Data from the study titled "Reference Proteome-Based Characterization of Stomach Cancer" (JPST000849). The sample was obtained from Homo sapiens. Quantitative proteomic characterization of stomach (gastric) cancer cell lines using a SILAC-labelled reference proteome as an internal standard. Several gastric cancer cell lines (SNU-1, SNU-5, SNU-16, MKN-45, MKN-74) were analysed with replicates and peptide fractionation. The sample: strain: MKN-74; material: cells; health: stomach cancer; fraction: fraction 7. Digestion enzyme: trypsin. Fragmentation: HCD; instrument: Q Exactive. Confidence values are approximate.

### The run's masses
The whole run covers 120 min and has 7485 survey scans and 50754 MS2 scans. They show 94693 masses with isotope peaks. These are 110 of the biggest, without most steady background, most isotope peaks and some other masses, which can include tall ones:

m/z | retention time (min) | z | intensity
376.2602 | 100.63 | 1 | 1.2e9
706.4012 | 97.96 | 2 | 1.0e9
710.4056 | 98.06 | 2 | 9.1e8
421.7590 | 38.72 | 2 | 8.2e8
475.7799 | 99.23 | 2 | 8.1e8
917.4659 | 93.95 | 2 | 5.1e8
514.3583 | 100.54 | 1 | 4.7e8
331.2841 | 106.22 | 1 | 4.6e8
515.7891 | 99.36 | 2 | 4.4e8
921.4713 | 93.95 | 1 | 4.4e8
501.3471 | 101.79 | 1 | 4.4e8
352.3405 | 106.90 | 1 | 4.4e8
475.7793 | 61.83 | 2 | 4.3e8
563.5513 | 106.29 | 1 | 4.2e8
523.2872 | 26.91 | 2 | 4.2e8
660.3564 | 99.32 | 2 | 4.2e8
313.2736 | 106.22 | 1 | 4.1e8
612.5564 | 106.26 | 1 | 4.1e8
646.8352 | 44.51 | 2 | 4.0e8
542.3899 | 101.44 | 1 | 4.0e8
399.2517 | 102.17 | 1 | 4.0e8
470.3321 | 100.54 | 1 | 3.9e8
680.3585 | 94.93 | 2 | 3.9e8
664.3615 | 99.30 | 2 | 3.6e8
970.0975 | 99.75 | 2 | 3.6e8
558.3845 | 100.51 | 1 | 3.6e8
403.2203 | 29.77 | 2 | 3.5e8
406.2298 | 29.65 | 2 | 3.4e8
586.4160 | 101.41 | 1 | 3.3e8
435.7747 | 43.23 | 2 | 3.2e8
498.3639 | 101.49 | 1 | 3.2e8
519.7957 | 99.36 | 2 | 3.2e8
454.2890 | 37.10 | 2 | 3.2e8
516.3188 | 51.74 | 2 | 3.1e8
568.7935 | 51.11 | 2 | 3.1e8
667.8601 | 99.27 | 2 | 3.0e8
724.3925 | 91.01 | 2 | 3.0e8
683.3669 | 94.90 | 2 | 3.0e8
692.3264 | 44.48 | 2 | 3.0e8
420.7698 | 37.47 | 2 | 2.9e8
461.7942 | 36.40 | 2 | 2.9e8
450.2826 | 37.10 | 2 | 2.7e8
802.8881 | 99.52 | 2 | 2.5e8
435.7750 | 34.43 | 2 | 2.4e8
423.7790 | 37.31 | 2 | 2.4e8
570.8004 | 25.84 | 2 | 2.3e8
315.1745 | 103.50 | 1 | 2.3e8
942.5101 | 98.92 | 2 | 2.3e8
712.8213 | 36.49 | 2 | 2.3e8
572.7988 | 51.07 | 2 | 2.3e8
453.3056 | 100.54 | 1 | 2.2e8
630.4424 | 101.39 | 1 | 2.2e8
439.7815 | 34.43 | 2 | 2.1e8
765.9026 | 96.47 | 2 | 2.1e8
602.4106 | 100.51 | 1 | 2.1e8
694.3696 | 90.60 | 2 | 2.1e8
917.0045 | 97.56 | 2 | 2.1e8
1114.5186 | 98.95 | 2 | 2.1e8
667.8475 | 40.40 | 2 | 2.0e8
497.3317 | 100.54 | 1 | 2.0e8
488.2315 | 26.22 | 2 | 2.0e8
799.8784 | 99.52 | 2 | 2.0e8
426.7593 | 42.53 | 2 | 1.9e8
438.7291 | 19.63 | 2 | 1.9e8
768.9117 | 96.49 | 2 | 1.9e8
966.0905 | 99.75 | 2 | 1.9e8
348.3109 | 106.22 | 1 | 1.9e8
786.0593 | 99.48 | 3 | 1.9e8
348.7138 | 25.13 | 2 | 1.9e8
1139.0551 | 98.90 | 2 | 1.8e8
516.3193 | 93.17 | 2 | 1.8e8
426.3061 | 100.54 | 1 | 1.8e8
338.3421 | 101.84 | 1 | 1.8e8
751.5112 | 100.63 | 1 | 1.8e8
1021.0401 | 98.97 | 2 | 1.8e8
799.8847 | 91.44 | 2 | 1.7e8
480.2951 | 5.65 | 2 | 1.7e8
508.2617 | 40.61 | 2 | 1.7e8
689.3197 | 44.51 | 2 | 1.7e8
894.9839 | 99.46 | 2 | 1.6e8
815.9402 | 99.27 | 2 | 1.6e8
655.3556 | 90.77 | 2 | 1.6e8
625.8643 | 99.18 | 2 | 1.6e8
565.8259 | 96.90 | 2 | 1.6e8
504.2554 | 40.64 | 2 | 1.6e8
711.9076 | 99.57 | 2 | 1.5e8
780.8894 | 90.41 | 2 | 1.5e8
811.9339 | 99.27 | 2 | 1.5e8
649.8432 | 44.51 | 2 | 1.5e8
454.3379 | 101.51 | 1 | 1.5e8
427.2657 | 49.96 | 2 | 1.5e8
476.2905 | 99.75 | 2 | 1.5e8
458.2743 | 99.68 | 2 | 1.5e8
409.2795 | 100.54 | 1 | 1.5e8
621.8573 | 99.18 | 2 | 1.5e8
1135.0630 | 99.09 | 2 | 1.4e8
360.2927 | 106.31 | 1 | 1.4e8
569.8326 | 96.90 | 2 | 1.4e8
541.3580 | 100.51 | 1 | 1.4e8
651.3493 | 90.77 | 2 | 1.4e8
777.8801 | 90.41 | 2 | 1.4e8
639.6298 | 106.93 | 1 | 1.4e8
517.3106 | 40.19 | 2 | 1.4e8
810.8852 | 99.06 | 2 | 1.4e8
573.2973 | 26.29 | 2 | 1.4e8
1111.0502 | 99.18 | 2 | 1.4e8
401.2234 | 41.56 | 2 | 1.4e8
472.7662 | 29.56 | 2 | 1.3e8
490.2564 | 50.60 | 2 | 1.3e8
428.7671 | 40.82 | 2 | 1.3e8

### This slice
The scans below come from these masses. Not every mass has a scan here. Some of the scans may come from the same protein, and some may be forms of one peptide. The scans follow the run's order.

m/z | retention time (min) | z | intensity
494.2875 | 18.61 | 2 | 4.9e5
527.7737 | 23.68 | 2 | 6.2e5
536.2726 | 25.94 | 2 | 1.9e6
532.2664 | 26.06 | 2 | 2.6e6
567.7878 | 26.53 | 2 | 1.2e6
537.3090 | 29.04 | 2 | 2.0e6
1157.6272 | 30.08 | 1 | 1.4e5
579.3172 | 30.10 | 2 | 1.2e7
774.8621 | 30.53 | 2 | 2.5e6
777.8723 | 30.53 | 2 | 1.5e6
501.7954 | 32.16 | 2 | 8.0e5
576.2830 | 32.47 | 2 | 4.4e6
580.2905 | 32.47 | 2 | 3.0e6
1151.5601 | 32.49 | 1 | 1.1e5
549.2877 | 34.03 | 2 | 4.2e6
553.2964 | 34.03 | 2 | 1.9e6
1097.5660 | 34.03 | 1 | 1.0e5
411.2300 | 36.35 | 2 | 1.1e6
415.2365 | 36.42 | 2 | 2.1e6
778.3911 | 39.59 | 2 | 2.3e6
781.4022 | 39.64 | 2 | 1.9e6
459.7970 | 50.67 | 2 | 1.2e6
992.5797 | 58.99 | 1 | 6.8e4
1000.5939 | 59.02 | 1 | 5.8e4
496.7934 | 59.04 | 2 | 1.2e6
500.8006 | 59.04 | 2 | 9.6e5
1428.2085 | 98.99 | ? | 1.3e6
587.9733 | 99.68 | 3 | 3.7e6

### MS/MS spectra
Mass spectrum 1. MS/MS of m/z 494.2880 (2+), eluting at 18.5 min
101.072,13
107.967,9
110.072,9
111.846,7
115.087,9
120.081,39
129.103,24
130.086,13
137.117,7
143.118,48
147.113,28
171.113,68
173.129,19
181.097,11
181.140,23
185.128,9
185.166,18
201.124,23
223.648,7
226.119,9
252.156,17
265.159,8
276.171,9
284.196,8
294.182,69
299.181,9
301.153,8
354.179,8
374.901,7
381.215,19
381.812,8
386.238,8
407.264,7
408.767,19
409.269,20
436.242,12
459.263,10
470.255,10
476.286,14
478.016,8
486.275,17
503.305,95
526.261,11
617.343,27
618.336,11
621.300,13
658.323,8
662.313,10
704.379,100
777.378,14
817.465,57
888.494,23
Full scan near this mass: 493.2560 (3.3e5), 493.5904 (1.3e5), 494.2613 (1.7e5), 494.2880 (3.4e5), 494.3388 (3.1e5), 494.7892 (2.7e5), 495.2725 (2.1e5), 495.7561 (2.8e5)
Assignment: VAISNPPQR(+6) - confident, 99%
What each peak is: 181.14 [y1], 503.31 [y4], 252.16 [y4²⁺], 617.34 [y5], 704.38 [y6], 817.47 [y7], 888.49 [y8], 171.11 [b2], 284.20 [b3], 486.28 [y4-NH3], 436.24 [y8-NH3²⁺], 143.12 [a2], 173.13 [IS-CO internal], 185.13 [AI internal], 201.12 [IS internal], 226.12 [PQ internal], 101.07 [Imm-Q]

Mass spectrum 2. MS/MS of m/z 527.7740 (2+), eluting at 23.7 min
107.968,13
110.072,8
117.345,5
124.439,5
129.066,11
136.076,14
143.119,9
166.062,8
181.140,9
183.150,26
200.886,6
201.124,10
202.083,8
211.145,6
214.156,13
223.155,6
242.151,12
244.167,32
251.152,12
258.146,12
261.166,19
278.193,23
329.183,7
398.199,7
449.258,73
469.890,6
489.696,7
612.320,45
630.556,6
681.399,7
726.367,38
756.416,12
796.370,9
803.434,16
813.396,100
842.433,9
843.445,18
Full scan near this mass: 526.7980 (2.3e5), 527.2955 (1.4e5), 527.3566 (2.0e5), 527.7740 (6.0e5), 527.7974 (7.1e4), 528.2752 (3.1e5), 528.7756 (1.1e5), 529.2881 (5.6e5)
Assignment: AGLSNYGNPR(+6) - confident, 99%
What each peak is: 181.14 [y1], 278.19 [y2], 449.26 [y4], 612.32 [y5], 726.37 [y6], 813.40 [y7], 129.07 [b2], 242.15 [b3], 329.18 [b4], 261.17 [y2-NH3], 796.37 [y7-NH3], 398.20 [y7-H2O²⁺], 214.16 [a3], 201.12 [LS internal], 202.08 [SN internal], 258.15 [GLS internal], 136.08 [Imm-Y]

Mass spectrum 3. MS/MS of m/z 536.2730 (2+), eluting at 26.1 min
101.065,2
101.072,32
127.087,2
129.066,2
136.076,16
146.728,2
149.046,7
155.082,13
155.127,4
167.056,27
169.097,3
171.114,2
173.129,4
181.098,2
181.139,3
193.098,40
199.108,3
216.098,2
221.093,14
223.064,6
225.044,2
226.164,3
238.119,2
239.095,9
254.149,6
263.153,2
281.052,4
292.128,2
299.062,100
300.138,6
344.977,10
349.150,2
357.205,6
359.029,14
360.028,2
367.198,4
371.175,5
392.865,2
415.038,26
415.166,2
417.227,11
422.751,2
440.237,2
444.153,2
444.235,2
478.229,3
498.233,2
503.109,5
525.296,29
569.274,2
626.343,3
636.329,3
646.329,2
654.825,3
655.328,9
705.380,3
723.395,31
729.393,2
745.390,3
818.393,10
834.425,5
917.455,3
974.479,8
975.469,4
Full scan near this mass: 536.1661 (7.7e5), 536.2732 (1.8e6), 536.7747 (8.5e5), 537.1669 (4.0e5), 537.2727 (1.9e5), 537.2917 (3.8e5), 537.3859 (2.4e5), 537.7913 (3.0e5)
Assignment: GYQPTPAMAK(+8) - confident, 99%
What each peak is: 155.13 [y1], 226.16 [y2], 357.21 [y3], 525.30 [y5], 263.15 [y5²⁺], 626.34 [y6], 723.40 [y7], 221.09 [b2], 349.15 [b3], 705.38 [y7-H2O], 834.43 [y8-NH3], 417.23 [y8-H2O²⁺], 193.10 [a2], 300.14 [PAM internal], 367.20 [PTPA internal], 371.18 [PAMA internal], 569.27 [PTPAMA internal], 101.07 [Imm-Q], 136.08 [Imm-Y]

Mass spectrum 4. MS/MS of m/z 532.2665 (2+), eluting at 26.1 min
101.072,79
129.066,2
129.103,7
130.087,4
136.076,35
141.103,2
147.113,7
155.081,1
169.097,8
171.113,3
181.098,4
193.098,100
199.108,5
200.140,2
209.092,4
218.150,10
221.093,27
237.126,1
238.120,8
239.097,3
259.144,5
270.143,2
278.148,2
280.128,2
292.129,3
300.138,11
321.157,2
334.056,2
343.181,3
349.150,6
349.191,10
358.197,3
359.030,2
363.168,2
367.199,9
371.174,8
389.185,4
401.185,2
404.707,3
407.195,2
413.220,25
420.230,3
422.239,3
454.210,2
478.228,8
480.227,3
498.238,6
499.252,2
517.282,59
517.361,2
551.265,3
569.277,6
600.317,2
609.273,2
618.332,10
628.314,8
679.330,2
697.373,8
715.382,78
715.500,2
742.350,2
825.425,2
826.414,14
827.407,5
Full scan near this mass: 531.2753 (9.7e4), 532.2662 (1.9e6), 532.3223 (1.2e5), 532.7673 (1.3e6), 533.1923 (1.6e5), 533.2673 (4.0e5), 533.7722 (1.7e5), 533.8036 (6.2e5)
Against scan 3, the neutral mass is about 8.01 Da lighter. Shared peaks include that scan's b2 and b3. Shifted by that mass, divided by the ion's charge: scan 3's y1 to 147.11, y2 to 218.15, y3 to 349.19, y5 to 517.28, y5²⁺ to 259.14.
Assignment: GYQPTPAMAK - confident, 99%
What each peak is: 147.11 [y1], 218.15 [y2], 349.19 [y3], 420.23 [y4], 517.28 [y5], 259.14 [y5²⁺], 618.33 [y6], 715.38 [y7], 358.20 [y7²⁺], 221.09 [b2], 349.15 [b3], 129.10 [y1-H2O], 130.09 [y1-NH3], 200.14 [y2-H2O], 600.32 [y6-H2O], 697.37 [y7-H2O], 825.43 [y8-H2O], 826.41 [y8-NH3], 413.22 [y8-H2O²⁺], 193.10 [a2], 321.16 [a3], 141.10 [PA-CO internal], 169.10 [PA internal], 171.11 [PT-CO internal], 181.10 [PT-H2O internal], 199.11 [PT internal], 270.14 [TPA internal], 292.13 [YQ internal], 300.14 [PAM internal], 367.20 [PTPA internal], 371.17 [PAMA internal], 389.19 [YQP internal], 401.19 [TPAM internal], 498.24 [PTPAM internal], 569.28 [PTPAMA internal], 101.07 [Imm-Q], 136.08 [Imm-Y]

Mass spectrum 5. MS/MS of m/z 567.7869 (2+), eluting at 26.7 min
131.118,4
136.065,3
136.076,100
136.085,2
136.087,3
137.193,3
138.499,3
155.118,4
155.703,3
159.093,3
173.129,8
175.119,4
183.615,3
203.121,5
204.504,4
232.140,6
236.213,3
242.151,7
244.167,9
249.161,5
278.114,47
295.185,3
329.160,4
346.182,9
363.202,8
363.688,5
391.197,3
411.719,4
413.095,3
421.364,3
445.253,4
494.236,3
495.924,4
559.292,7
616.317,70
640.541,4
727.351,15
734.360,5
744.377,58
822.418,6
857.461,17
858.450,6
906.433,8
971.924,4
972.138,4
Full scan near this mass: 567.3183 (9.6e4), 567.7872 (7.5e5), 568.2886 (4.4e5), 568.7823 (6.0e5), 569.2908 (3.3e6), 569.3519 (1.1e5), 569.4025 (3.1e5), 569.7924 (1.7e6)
Assignment: GGYLQGNVNGR - confident, 99%
What each peak is: 175.12 [y1], 232.14 [y2], 346.18 [y3], 445.25 [y4], 559.29 [y5], 616.32 [y6], 744.38 [y7], 857.46 [y8], 278.11 [b3], 391.20 [b4], 329.16 [y3-NH3], 727.35 [y7-NH3], 363.20 [a4], 242.15 [LQ internal], 136.08 [Imm-Y]

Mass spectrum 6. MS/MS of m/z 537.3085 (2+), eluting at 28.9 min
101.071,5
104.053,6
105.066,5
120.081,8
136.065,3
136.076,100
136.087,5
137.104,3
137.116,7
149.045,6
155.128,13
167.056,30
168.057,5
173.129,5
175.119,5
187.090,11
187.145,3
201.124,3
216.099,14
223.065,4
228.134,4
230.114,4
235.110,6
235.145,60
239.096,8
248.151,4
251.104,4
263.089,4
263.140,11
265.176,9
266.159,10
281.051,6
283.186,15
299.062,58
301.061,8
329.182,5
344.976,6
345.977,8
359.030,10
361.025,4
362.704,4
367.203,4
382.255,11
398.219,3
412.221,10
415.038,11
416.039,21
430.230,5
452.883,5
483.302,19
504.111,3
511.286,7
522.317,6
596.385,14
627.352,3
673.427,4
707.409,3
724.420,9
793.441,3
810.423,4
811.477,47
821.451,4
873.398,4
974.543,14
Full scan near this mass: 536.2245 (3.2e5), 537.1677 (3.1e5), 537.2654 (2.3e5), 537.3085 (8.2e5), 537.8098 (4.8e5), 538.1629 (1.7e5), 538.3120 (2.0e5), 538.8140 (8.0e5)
Assignment: VYSQITVQK(+8) - confident, 99%
What each peak is: 155.13 [y1], 283.19 [y2], 382.26 [y3], 483.30 [y4], 596.39 [y5], 811.48 [y7], 974.54 [y8], 263.14 [b2], 137.12 [y1-H2O], 265.18 [y2-H2O], 266.16 [y2-NH3], 235.15 [a2], 173.13 [TV-CO internal], 201.12 [TV internal], 216.10 [SQ internal], 228.13 [VQ internal], 251.10 [YS internal], 329.18 [SQI internal], 430.23 [SQIT internal], 101.07 [Imm-Q], 136.08 [Imm-Y]

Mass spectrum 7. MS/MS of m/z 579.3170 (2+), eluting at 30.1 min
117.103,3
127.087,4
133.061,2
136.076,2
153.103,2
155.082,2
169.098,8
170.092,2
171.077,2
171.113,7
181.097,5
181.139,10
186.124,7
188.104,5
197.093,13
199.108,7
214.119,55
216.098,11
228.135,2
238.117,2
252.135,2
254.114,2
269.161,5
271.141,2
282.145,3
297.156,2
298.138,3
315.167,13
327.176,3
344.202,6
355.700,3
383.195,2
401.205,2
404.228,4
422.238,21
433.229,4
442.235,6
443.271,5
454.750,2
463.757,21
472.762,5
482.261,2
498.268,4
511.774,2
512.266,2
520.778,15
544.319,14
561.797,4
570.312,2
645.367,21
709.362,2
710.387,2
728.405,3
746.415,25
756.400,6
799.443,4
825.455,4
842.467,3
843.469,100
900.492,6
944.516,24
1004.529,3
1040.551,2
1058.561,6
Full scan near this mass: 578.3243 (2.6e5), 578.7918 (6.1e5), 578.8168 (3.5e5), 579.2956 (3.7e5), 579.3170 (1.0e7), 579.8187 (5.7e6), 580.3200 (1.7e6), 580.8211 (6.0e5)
Assignment: VNTPTTTVYR(+6) - confident, 99%
What each peak is: 181.14 [y1], 344.20 [y2], 443.27 [y3], 544.32 [y4], 645.37 [y5], 746.42 [y6], 843.47 [y7], 422.24 [y7²⁺], 944.52 [y8], 472.76 [y8²⁺], 1058.56 [y9], 214.12 [b2], 315.17 [b3], 327.18 [y2-NH3], 728.41 [y6-H2O], 825.46 [y7-H2O], 463.76 [y8-H2O²⁺], 1040.55 [y9-H2O], 520.78 [y9-H2O²⁺], 197.09 [b2-NH3], 297.16 [b3-H2O], 298.14 [b3-NH3], 186.12 [a2], 570.31 [precursor-H2O²⁺], 171.11 [TP-CO internal], 181.10 [TP-H2O internal], 188.10 [NT-CO internal], 199.11 [TP internal], 216.10 [NT internal], 401.21 [TPTT internal], 136.08 [Imm-Y]

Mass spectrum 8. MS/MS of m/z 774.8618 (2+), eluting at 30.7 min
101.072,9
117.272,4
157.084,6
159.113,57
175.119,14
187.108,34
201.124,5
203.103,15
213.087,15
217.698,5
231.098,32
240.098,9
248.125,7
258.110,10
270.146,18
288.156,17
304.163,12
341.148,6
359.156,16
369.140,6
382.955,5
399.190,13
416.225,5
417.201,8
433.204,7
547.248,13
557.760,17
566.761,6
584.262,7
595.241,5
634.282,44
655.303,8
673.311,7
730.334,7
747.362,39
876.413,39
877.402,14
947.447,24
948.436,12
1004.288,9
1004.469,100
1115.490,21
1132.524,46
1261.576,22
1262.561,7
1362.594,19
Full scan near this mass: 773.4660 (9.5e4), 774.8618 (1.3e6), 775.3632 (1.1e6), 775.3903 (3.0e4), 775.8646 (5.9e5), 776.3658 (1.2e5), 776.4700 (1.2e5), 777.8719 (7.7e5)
Assignment: SVTEQGAELSNEER - confident, 99%
What each peak is: 175.12 [y1], 304.16 [y2], 433.20 [y3], 547.25 [y4], 634.28 [y5], 747.36 [y6], 876.41 [y7], 947.45 [y8], 1004.47 [y9], 1132.52 [y10], 566.76 [y10²⁺], 1261.58 [y11], 187.11 [b2], 288.16 [b3], 417.20 [b4], 673.31 [b7], 730.33 [y6-NH3], 1115.49 [y10-NH3], 557.76 [y10-H2O²⁺], 270.15 [b3-H2O], 399.19 [b4-H2O], 584.26 [b6-H2O], 655.30 [b7-H2O], 159.11 [a2], 201.12 [VT internal], 203.10 [TE-CO internal], 213.09 [TE-H2O internal], 231.10 [TE internal], 240.10 [EQ-H2O internal], 258.11 [EQ internal], 341.15 [TEQ-H2O internal], 359.16 [TEQ internal], 101.07 [Imm-Q]

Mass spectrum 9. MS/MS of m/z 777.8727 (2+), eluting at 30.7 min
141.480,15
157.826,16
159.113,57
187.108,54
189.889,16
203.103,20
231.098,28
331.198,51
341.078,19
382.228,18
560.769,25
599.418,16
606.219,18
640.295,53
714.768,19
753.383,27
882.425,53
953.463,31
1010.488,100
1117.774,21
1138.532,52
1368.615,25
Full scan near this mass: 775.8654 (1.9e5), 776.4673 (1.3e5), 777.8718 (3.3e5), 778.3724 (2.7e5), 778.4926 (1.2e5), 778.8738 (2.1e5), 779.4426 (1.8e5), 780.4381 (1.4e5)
Against scan 8, the neutral mass is about 6.02 Da heavier. Recurring here: scan 8's b2. Moved by the same mass: scan 8's y5 to 640.30, y6 to 753.38, y7 to 882.43, y8 to 953.46, y9 to 1010.49.
Assignment: SVTEQGAELSNEER(+6) - confident, 99%
What each peak is: 640.30 [y5], 753.38 [y6], 882.43 [y7], 953.46 [y8], 1010.49 [y9], 1138.53 [y10], 1368.62 [y12], 187.11 [b2], 560.77 [y10-H2O²⁺], 159.11 [a2], 203.10 [TE-CO internal], 231.10 [TE internal]

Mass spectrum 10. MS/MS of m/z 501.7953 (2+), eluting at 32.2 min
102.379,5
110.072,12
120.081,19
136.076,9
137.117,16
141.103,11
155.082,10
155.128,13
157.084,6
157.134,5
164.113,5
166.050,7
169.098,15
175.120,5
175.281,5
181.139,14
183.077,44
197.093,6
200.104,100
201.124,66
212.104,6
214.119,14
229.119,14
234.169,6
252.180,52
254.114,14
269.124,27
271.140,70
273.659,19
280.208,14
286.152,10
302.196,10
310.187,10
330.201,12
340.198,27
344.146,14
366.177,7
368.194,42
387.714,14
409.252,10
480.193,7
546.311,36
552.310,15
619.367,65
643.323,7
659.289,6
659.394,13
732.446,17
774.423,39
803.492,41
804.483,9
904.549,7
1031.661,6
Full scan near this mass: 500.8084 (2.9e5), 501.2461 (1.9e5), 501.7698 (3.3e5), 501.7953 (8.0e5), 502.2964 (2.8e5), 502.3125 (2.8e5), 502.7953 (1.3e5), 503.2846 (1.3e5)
Assignment: AQALPNGVPK(+8) - confident, 99%
What each peak is: 155.13 [y1], 252.18 [y2], 619.37 [y6], 310.19 [y6²⁺], 732.45 [y7], 803.49 [y8], 200.10 [b2], 271.14 [b3], 137.12 [y1-H2O], 234.17 [y2-H2O], 183.08 [b2-NH3], 254.11 [b3-NH3], 212.10 [PN internal], 269.12 [PNG internal], 368.19 [PNGV internal]

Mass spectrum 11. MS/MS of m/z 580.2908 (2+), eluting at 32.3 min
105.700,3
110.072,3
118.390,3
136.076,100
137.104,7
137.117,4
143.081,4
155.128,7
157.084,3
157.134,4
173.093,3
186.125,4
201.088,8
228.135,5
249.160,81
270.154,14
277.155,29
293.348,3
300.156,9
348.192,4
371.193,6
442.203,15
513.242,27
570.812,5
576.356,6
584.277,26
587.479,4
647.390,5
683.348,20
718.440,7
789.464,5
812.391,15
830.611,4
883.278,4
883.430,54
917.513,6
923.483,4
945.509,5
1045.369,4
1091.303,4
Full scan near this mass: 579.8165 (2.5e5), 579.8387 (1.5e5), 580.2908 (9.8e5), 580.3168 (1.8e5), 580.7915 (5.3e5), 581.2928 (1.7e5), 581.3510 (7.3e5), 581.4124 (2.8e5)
Assignment: YLAEVAAGDDK(+8) - confident, 99%
What each peak is: 155.13 [y1], 270.15 [y2], 442.20 [y4], 513.24 [y5], 584.28 [y6], 683.35 [y7], 812.39 [y8], 883.43 [y9], 277.16 [b2], 348.19 [b3], 137.12 [y1-H2O], 249.16 [a2], 143.08 [AA internal], 173.09 [AE-CO internal], 201.09 [AE internal], 300.16 [AEV internal], 371.19 [AEVA internal], 136.08 [Imm-Y]

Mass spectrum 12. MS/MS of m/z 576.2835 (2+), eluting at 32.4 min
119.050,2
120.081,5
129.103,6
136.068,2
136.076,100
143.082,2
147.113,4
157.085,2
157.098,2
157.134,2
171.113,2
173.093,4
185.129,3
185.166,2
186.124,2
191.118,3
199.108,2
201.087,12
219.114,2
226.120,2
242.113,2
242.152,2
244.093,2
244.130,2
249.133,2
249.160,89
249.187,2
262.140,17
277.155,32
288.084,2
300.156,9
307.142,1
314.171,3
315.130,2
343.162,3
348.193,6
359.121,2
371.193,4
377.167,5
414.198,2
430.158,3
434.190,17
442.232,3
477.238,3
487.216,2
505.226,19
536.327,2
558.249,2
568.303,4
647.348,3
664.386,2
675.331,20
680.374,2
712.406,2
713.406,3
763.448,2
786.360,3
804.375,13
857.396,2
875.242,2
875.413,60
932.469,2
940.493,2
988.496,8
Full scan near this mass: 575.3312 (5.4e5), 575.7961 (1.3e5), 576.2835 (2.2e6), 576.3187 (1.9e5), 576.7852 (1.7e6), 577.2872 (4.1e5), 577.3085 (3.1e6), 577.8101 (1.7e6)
Against scan 11, this peptide measures about 8.01 Da lighter. Recurring here: that scan's b2 and b3. Moved by the same mass: that scan's y1 to 147.11, y2 to 262.14, y4 to 434.19, y5 to 505.23, y7 to 675.33.
Assignment: YLAEVAAGDDK - confident, 99%
What each peak is: 147.11 [y1], 262.14 [y2], 377.17 [y3], 434.19 [y4], 505.23 [y5], 675.33 [y7], 804.38 [y8], 875.41 [y9], 988.50 [y10], 277.16 [b2], 348.19 [b3], 477.24 [b4], 647.35 [b6], 129.10 [y1-H2O], 244.13 [y2-H2O], 487.22 [y5-H2O], 558.25 [y6-H2O], 786.36 [y8-H2O], 857.40 [y9-H2O], 249.16 [a2], 143.08 [AA internal], 157.13 [LA-CO internal], 171.11 [VA internal], 173.09 [AE-CO internal], 185.13 [LA internal], 201.09 [AE internal], 242.15 [VAA internal], 244.09 [AGD internal], 288.08 [GDD internal], 300.16 [AEV internal], 314.17 [LAE internal], 315.13 [AAGD internal], 359.12 [AGDD internal], 371.19 [AEVA internal], 136.08 [Imm-Y]

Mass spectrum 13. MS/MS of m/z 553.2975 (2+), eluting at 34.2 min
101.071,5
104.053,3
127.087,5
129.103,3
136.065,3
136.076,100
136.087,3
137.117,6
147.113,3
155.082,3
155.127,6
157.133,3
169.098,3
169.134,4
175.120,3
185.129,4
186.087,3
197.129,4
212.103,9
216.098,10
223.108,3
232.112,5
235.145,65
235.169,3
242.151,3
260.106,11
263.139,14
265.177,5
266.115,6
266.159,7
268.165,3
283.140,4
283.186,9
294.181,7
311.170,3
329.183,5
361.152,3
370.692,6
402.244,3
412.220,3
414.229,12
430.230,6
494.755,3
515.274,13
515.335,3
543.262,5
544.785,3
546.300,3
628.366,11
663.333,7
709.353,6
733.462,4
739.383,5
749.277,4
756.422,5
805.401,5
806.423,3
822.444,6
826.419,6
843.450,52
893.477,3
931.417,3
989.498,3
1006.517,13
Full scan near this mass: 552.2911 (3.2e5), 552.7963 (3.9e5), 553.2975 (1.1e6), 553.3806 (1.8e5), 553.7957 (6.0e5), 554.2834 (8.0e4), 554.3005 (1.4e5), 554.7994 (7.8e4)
Assignment: VYSQLTMQK(+8) - confident, 99%
What each peak is: 155.13 [y1], 283.19 [y2], 414.23 [y3], 515.27 [y4], 756.42 [y6], 843.45 [y7], 1006.52 [y8], 263.14 [b2], 137.12 [y1-H2O], 265.18 [y2-H2O], 266.16 [y2-NH3], 826.42 [y7-NH3], 494.76 [y8-H2O²⁺], 805.40 [b7-H2O], 235.15 [a2], 544.79 [precursor-NH3²⁺], 216.10 [SQ internal], 232.11 [MQ-CO internal], 242.15 [QL internal], 260.11 [MQ internal], 311.17 [SQL-H2O internal], 329.18 [SQL internal], 361.15 [TMQ internal], 430.23 [SQLT internal], 101.07 [Imm-Q], 104.05 [Imm-M], 136.08 [Imm-Y]

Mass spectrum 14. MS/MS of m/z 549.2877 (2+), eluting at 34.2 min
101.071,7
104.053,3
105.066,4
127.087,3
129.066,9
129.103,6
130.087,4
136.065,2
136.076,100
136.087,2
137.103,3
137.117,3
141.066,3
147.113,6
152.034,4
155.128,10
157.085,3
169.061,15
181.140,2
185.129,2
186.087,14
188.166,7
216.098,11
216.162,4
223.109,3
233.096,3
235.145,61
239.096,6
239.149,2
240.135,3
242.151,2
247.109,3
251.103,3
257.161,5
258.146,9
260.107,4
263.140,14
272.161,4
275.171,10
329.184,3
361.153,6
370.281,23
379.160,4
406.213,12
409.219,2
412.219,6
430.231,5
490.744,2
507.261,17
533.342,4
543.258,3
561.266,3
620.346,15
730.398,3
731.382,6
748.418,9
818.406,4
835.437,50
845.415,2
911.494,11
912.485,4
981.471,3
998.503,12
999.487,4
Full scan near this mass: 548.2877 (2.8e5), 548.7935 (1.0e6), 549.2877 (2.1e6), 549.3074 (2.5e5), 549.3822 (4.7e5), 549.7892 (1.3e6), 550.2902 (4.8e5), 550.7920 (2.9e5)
Compared with scan 13, this peptide measures about 8.02 Da lighter. The peaks in common include that scan's b2. Shifted by that mass: that scan's y1 to 147.11, y2 to 275.17, y3 to 406.21, y4 to 507.26, y7 to 835.44.
Assignment: VYSQLTMQK - confident, 99%
What each peak is: 147.11 [y1], 275.17 [y2], 406.21 [y3], 507.26 [y4], 620.35 [y5], 835.44 [y7], 998.50 [y8], 263.14 [b2], 129.10 [y1-H2O], 130.09 [y1-NH3], 257.16 [y2-H2O], 258.15 [y2-NH3], 730.40 [y6-H2O], 731.38 [y6-NH3], 818.41 [y7-NH3], 409.22 [y7-H2O²⁺], 981.47 [y8-NH3], 490.74 [y8-H2O²⁺], 235.15 [a2], 216.10 [SQ internal], 223.11 [YS-CO internal], 233.10 [TM internal], 242.15 [QL internal], 251.10 [YS internal], 260.11 [MQ internal], 329.18 [SQL internal], 361.15 [TMQ internal], 379.16 [YSQ internal], 430.23 [SQLT internal], 101.07 [Imm-Q], 104.05 [Imm-M], 136.08 [Imm-Y]

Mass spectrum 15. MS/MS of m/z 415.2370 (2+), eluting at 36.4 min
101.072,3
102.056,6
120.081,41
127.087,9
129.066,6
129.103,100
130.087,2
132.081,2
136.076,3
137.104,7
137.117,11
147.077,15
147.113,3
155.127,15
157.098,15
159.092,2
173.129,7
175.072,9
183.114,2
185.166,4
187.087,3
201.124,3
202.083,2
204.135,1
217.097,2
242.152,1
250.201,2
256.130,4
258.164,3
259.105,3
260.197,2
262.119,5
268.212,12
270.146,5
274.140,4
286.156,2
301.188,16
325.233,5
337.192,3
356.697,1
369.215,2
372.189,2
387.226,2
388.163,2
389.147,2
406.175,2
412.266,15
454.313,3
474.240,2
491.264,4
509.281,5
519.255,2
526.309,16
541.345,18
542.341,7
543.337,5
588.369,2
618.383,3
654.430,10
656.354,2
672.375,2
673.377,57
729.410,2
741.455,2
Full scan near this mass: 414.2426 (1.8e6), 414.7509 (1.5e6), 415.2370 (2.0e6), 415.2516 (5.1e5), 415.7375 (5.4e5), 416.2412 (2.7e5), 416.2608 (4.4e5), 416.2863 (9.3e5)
Assignment: GVFNSGLK(+8) - confident, 99%
What each peak is: 155.13 [y1], 268.21 [y2], 325.23 [y3], 412.27 [y4], 526.31 [y5], 673.38 [y6], 337.19 [y6²⁺], 157.10 [b2], 137.12 [y1-H2O], 250.20 [y2-H2O], 509.28 [y5-NH3], 656.35 [y6-NH3], 286.16 [b3-H2O], 129.10 [a2], 202.08 [NS internal], 259.11 [NSG internal], 262.12 [FN internal], 372.19 [NSGL internal], 406.18 [FNSG internal], 120.08 [Imm-F]

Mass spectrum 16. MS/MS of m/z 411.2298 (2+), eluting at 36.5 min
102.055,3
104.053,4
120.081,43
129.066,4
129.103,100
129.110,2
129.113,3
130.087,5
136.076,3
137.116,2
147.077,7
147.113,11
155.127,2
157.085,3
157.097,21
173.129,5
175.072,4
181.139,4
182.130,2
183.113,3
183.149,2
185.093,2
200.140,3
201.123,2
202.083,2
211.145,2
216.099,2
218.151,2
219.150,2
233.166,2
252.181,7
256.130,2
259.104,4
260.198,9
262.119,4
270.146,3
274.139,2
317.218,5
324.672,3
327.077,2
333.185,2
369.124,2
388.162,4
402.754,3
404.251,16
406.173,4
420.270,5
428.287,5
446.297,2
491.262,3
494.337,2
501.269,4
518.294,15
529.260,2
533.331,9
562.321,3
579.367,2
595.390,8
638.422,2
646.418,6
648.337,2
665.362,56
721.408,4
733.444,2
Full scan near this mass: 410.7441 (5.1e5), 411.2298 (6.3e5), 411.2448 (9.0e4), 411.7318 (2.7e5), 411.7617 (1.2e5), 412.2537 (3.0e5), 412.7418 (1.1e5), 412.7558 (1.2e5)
Compared with scan 15, the neutral mass is about 8.01 Da lighter. Recurring here: that scan's b2. Shifted by that mass: scan 15's y1 to 147.11, y2 to 260.20, y3 to 317.22, y4 to 404.25, y5 to 518.29.
Assignment: GVFNSGLK - confident, 99%
What each peak is: 147.11 [y1], 260.20 [y2], 317.22 [y3], 404.25 [y4], 518.29 [y5], 665.36 [y6], 333.19 [y6²⁺], 157.10 [b2], 130.09 [y1-NH3], 501.27 [y5-NH3], 648.34 [y6-NH3], 324.67 [y6-NH3²⁺], 129.10 [a2], 202.08 [NS internal], 259.10 [NSG internal], 262.12 [FN internal], 406.17 [FNSG internal], 120.08 [Imm-F]
Another precursor seems to contribute: SSISSVLK, 2+, precursor 410.74. Ions: 175.07 [b2], 446.30 [y4], 533.33 [y5], 646.42 [y6], 733.44 [y7]

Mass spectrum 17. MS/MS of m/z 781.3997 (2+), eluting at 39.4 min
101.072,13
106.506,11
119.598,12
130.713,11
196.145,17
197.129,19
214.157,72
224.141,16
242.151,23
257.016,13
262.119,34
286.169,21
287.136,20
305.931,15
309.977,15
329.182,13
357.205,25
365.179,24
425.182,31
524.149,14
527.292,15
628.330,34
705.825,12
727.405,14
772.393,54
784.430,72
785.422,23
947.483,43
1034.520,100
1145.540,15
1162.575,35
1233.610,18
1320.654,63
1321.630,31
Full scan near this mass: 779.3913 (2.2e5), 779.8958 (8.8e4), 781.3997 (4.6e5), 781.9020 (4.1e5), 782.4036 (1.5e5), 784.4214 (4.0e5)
Assignment: QLSAQSYGVTSSTAR(+6) - confident, 99%
What each peak is: 527.29 [y5], 628.33 [y6], 727.41 [y7], 784.43 [y8], 947.48 [y9], 1034.52 [y10], 1162.58 [y11], 1233.61 [y12], 1320.65 [y13], 242.15 [b2], 329.18 [b3], 1145.54 [y11-NH3], 224.14 [b2-H2O], 101.07 [a1], 214.16 [a2], 772.39 [precursor-H2O²⁺], 287.14 [SAQ internal]

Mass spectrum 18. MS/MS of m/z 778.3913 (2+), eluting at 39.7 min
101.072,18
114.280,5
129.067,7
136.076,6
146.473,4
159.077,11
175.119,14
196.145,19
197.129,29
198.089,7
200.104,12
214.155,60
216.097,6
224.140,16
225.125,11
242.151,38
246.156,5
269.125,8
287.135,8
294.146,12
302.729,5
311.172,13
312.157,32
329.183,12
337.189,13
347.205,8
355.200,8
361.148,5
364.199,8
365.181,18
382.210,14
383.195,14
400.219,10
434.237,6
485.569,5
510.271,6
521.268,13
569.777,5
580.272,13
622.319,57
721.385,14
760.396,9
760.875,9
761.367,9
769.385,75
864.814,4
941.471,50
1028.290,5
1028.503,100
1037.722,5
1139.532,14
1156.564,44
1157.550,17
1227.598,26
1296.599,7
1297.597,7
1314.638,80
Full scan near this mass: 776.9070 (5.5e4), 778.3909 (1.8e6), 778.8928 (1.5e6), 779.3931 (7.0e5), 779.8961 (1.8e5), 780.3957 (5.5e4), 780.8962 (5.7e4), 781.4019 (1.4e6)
Compared with scan 17, this peptide measures about 6.02 Da lighter. Recurring here: that scan's b2 and b3. Moved by the same mass: that scan's y5 to 521.27, y6 to 622.32, y7 to 721.39, y9 to 941.47, y10 to 1028.50.
Assignment: QLSAQSYGVTSSTAR - confident, 99%
What each peak is: 175.12 [y1], 246.16 [y2], 347.21 [y3], 434.24 [y4], 521.27 [y5], 622.32 [y6], 721.39 [y7], 941.47 [y9], 1028.50 [y10], 1156.56 [y11], 1227.60 [y12], 1314.64 [y13], 242.15 [b2], 329.18 [b3], 400.22 [b4], 760.40 [y8-H2O], 1139.53 [y11-NH3], 569.78 [y11-H2O²⁺], 1297.60 [y13-NH3], 224.14 [b2-H2O], 225.13 [b2-NH3], 311.17 [b3-H2O], 312.16 [b3-NH3], 382.21 [b4-H2O], 383.20 [b4-NH3], 510.27 [b5-H2O], 101.07 [a1], 214.16 [a2], 769.39 [precursor-H2O²⁺], 159.08 [SA internal], 198.09 [QS-H2O internal], 200.10 [AQ internal], 216.10 [QS internal], 269.13 [SAQ-H2O internal], 287.14 [SAQ internal], 136.08 [Imm-Y]

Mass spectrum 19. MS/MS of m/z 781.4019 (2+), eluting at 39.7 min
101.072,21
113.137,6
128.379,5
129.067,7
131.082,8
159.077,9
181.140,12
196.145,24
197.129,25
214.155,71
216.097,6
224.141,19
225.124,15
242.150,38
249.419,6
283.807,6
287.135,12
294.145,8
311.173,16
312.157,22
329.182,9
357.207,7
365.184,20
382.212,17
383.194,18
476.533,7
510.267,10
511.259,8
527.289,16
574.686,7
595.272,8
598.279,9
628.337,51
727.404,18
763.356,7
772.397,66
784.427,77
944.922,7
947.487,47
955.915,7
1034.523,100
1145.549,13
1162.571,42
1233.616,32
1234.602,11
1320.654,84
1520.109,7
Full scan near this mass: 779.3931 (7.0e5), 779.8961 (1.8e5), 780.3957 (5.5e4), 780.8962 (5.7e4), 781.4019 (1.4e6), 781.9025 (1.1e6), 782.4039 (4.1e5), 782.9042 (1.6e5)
The same precursor as scan 17 and at about the same time. Shared peaks include scan 17's y6, y7, y8, y9, y10, y11, y12 and y13.
Assignment: QLSAQSYGVTSSTAR(+6) - confident, 99%
What each peak is: 181.14 [y1], 527.29 [y5], 628.34 [y6], 727.40 [y7], 784.43 [y8], 947.49 [y9], 1034.52 [y10], 1162.57 [y11], 1233.62 [y12], 1320.65 [y13], 242.15 [b2], 329.18 [b3], 1145.55 [y11-NH3], 224.14 [b2-H2O], 225.12 [b2-NH3], 311.17 [b3-H2O], 312.16 [b3-NH3], 382.21 [b4-H2O], 383.19 [b4-NH3], 510.27 [b5-H2O], 598.28 [b6-NH3], 101.07 [a1], 214.16 [a2], 772.40 [precursor-H2O²⁺], 131.08 [SA-CO internal], 159.08 [SA internal], 216.10 [QS internal], 287.14 [SAQ internal]

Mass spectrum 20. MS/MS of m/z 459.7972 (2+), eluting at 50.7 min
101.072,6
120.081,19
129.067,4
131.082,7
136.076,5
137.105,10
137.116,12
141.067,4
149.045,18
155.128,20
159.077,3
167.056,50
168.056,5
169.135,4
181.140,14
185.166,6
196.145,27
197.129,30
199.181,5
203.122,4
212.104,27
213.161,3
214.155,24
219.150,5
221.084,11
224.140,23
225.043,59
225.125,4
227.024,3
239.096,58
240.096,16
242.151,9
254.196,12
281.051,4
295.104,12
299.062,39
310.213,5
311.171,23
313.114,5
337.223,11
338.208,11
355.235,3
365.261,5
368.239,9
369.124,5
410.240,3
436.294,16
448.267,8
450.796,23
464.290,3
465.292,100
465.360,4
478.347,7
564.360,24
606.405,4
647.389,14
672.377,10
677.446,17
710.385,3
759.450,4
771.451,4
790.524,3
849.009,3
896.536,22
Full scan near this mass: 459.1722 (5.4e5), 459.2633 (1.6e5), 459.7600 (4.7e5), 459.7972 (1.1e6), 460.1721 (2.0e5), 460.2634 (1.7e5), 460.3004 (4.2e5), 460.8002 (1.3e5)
Assignment: QLIVPNVK(+8) - confident, 99%
What each peak is: 155.13 [y1], 254.20 [y2], 368.24 [y3], 465.29 [y4], 564.36 [y5], 677.45 [y6], 790.52 [y7], 242.15 [b2], 355.24 [b3], 137.12 [y1-H2O], 448.27 [y4-NH3], 224.14 [b2-H2O], 225.13 [b2-NH3], 337.22 [b3-H2O], 338.21 [b3-NH3], 436.29 [b4-H2O], 647.39 [b6-H2O], 101.07 [a1], 214.16 [a2], 450.80 [precursor-H2O²⁺], 310.21 [IVP internal], 311.17 [VPN internal], 410.24 [VPNV internal]

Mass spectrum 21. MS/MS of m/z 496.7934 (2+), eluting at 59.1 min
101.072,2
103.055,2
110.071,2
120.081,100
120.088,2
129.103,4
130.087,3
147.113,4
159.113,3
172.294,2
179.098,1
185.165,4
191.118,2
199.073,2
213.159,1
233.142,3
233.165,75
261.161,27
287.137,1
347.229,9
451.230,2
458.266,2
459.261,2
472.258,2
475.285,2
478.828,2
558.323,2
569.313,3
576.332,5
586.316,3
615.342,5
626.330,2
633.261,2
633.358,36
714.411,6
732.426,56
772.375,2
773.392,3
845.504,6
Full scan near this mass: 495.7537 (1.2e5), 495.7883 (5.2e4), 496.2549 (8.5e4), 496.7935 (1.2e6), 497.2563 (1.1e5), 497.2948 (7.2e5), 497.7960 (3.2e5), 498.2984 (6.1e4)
Assignment: FLVGTQSLK - confident, 99%
What each peak is: 147.11 [y1], 347.23 [y3], 475.29 [y4], 576.33 [y5], 633.36 [y6], 732.43 [y7], 845.50 [y8], 261.16 [b2], 129.10 [y1-H2O], 130.09 [y1-NH3], 458.27 [y4-NH3], 558.32 [y5-H2O], 615.34 [y6-H2O], 714.41 [y7-H2O], 233.17 [a2], 185.17 [LV-CO internal], 213.16 [LV internal], 287.14 [GTQ internal], 101.07 [Imm-Q], 120.08 [Imm-F]

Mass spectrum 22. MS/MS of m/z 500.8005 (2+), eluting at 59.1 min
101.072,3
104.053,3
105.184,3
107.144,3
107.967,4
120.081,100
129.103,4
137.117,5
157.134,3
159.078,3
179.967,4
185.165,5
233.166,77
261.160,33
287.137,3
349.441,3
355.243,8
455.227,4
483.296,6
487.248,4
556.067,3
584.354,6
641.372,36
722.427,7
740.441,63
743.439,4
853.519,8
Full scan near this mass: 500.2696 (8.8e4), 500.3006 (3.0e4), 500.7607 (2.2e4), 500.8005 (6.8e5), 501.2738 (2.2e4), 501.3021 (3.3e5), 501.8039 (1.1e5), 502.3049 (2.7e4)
Relative to scan 21, the neutral mass is about 8.01 Da heavier. Recurring here: scan 21's b2. Moved by the same mass: scan 21's y3 to 355.24, y4 to 483.30, y5 to 584.35, y6 to 641.37, y7 to 740.44.
Assignment: FLVGTQSLK(+8) - confident, 99%
What each peak is: 355.24 [y3], 483.30 [y4], 584.35 [y5], 641.37 [y6], 740.44 [y7], 853.52 [y8], 261.16 [b2], 137.12 [y1-H2O], 722.43 [y7-H2O], 233.17 [a2], 159.08 [GT internal], 287.14 [GTQ internal], 101.07 [Imm-Q], 120.08 [Imm-F]

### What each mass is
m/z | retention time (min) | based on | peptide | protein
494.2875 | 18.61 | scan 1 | VAISNPPQR(+6) | SART3
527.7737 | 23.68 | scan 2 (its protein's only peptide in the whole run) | AGLSNYGNPR(+6) | SLC37A4 (rests on one peptide)
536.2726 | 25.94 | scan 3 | GYQPTPAMAK(+8) | EPS8L2
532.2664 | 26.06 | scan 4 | GYQPTPAMAK | EPS8L2
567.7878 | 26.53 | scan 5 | GGYLQGNVNGR | SLC7A11
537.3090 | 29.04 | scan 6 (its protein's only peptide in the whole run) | VYSQITVQK(+8) | EPS8 (rests on one peptide)
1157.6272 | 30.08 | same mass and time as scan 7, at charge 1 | VNTPTTTVYR(+6) | TARS1
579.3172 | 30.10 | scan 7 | VNTPTTTVYR(+6) | TARS1
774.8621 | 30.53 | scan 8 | SVTEQGAELSNEER | YWHAZ
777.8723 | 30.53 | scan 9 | SVTEQGAELSNEER(+6) | YWHAZ
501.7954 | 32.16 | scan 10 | AQALPNGVPK(+8) | UBE2O
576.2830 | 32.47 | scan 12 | YLAEVAAGDDK | YWHAZ
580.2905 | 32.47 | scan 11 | YLAEVAAGDDK(+8) | YWHAZ
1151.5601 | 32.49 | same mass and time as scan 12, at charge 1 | YLAEVAAGDDK | YWHAZ
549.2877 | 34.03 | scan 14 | VYSQLTMQK | EPS8L2
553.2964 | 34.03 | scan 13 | VYSQLTMQK(+8) | EPS8L2
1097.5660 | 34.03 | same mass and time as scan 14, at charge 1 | VYSQLTMQK | EPS8L2
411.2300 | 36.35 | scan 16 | GVFNSGLK | SUCLG2
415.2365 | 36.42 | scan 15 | GVFNSGLK(+8) | SUCLG2
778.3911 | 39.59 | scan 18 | QLSAQSYGVTSSTAR | NUP153
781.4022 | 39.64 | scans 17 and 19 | QLSAQSYGVTSSTAR(+6) | NUP153
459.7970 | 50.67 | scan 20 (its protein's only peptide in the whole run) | QLIVPNVK(+8) | AP3B1 (rests on one peptide)
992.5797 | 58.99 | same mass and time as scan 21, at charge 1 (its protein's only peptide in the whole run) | FLVGTQSLK | EIPR1 (rests on one peptide)
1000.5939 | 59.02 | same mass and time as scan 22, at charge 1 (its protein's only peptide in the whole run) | FLVGTQSLK(+8) | EIPR1 (rests on one peptide)
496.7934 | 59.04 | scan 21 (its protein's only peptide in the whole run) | FLVGTQSLK | EIPR1 (rests on one peptide)
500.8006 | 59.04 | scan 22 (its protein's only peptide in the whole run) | FLVGTQSLK(+8) | EIPR1 (rests on one peptide)
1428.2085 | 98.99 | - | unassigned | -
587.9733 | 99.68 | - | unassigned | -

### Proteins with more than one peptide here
- Scans 3, 4, 13 and 14: 2 peptides of Epidermal growth factor receptor kinase substrate 8-like protein 2 (EPS8L2, Q9H6S3). These scans cover residues 486-495 and 677-685 of its 715 residues.
- Scans 8, 9, 11 and 12: 2 peptides of 14-3-3 protein zeta/delta (YWHAZ, P63104). These scans cover residues 28-41 and 128-138 of its 245 residues.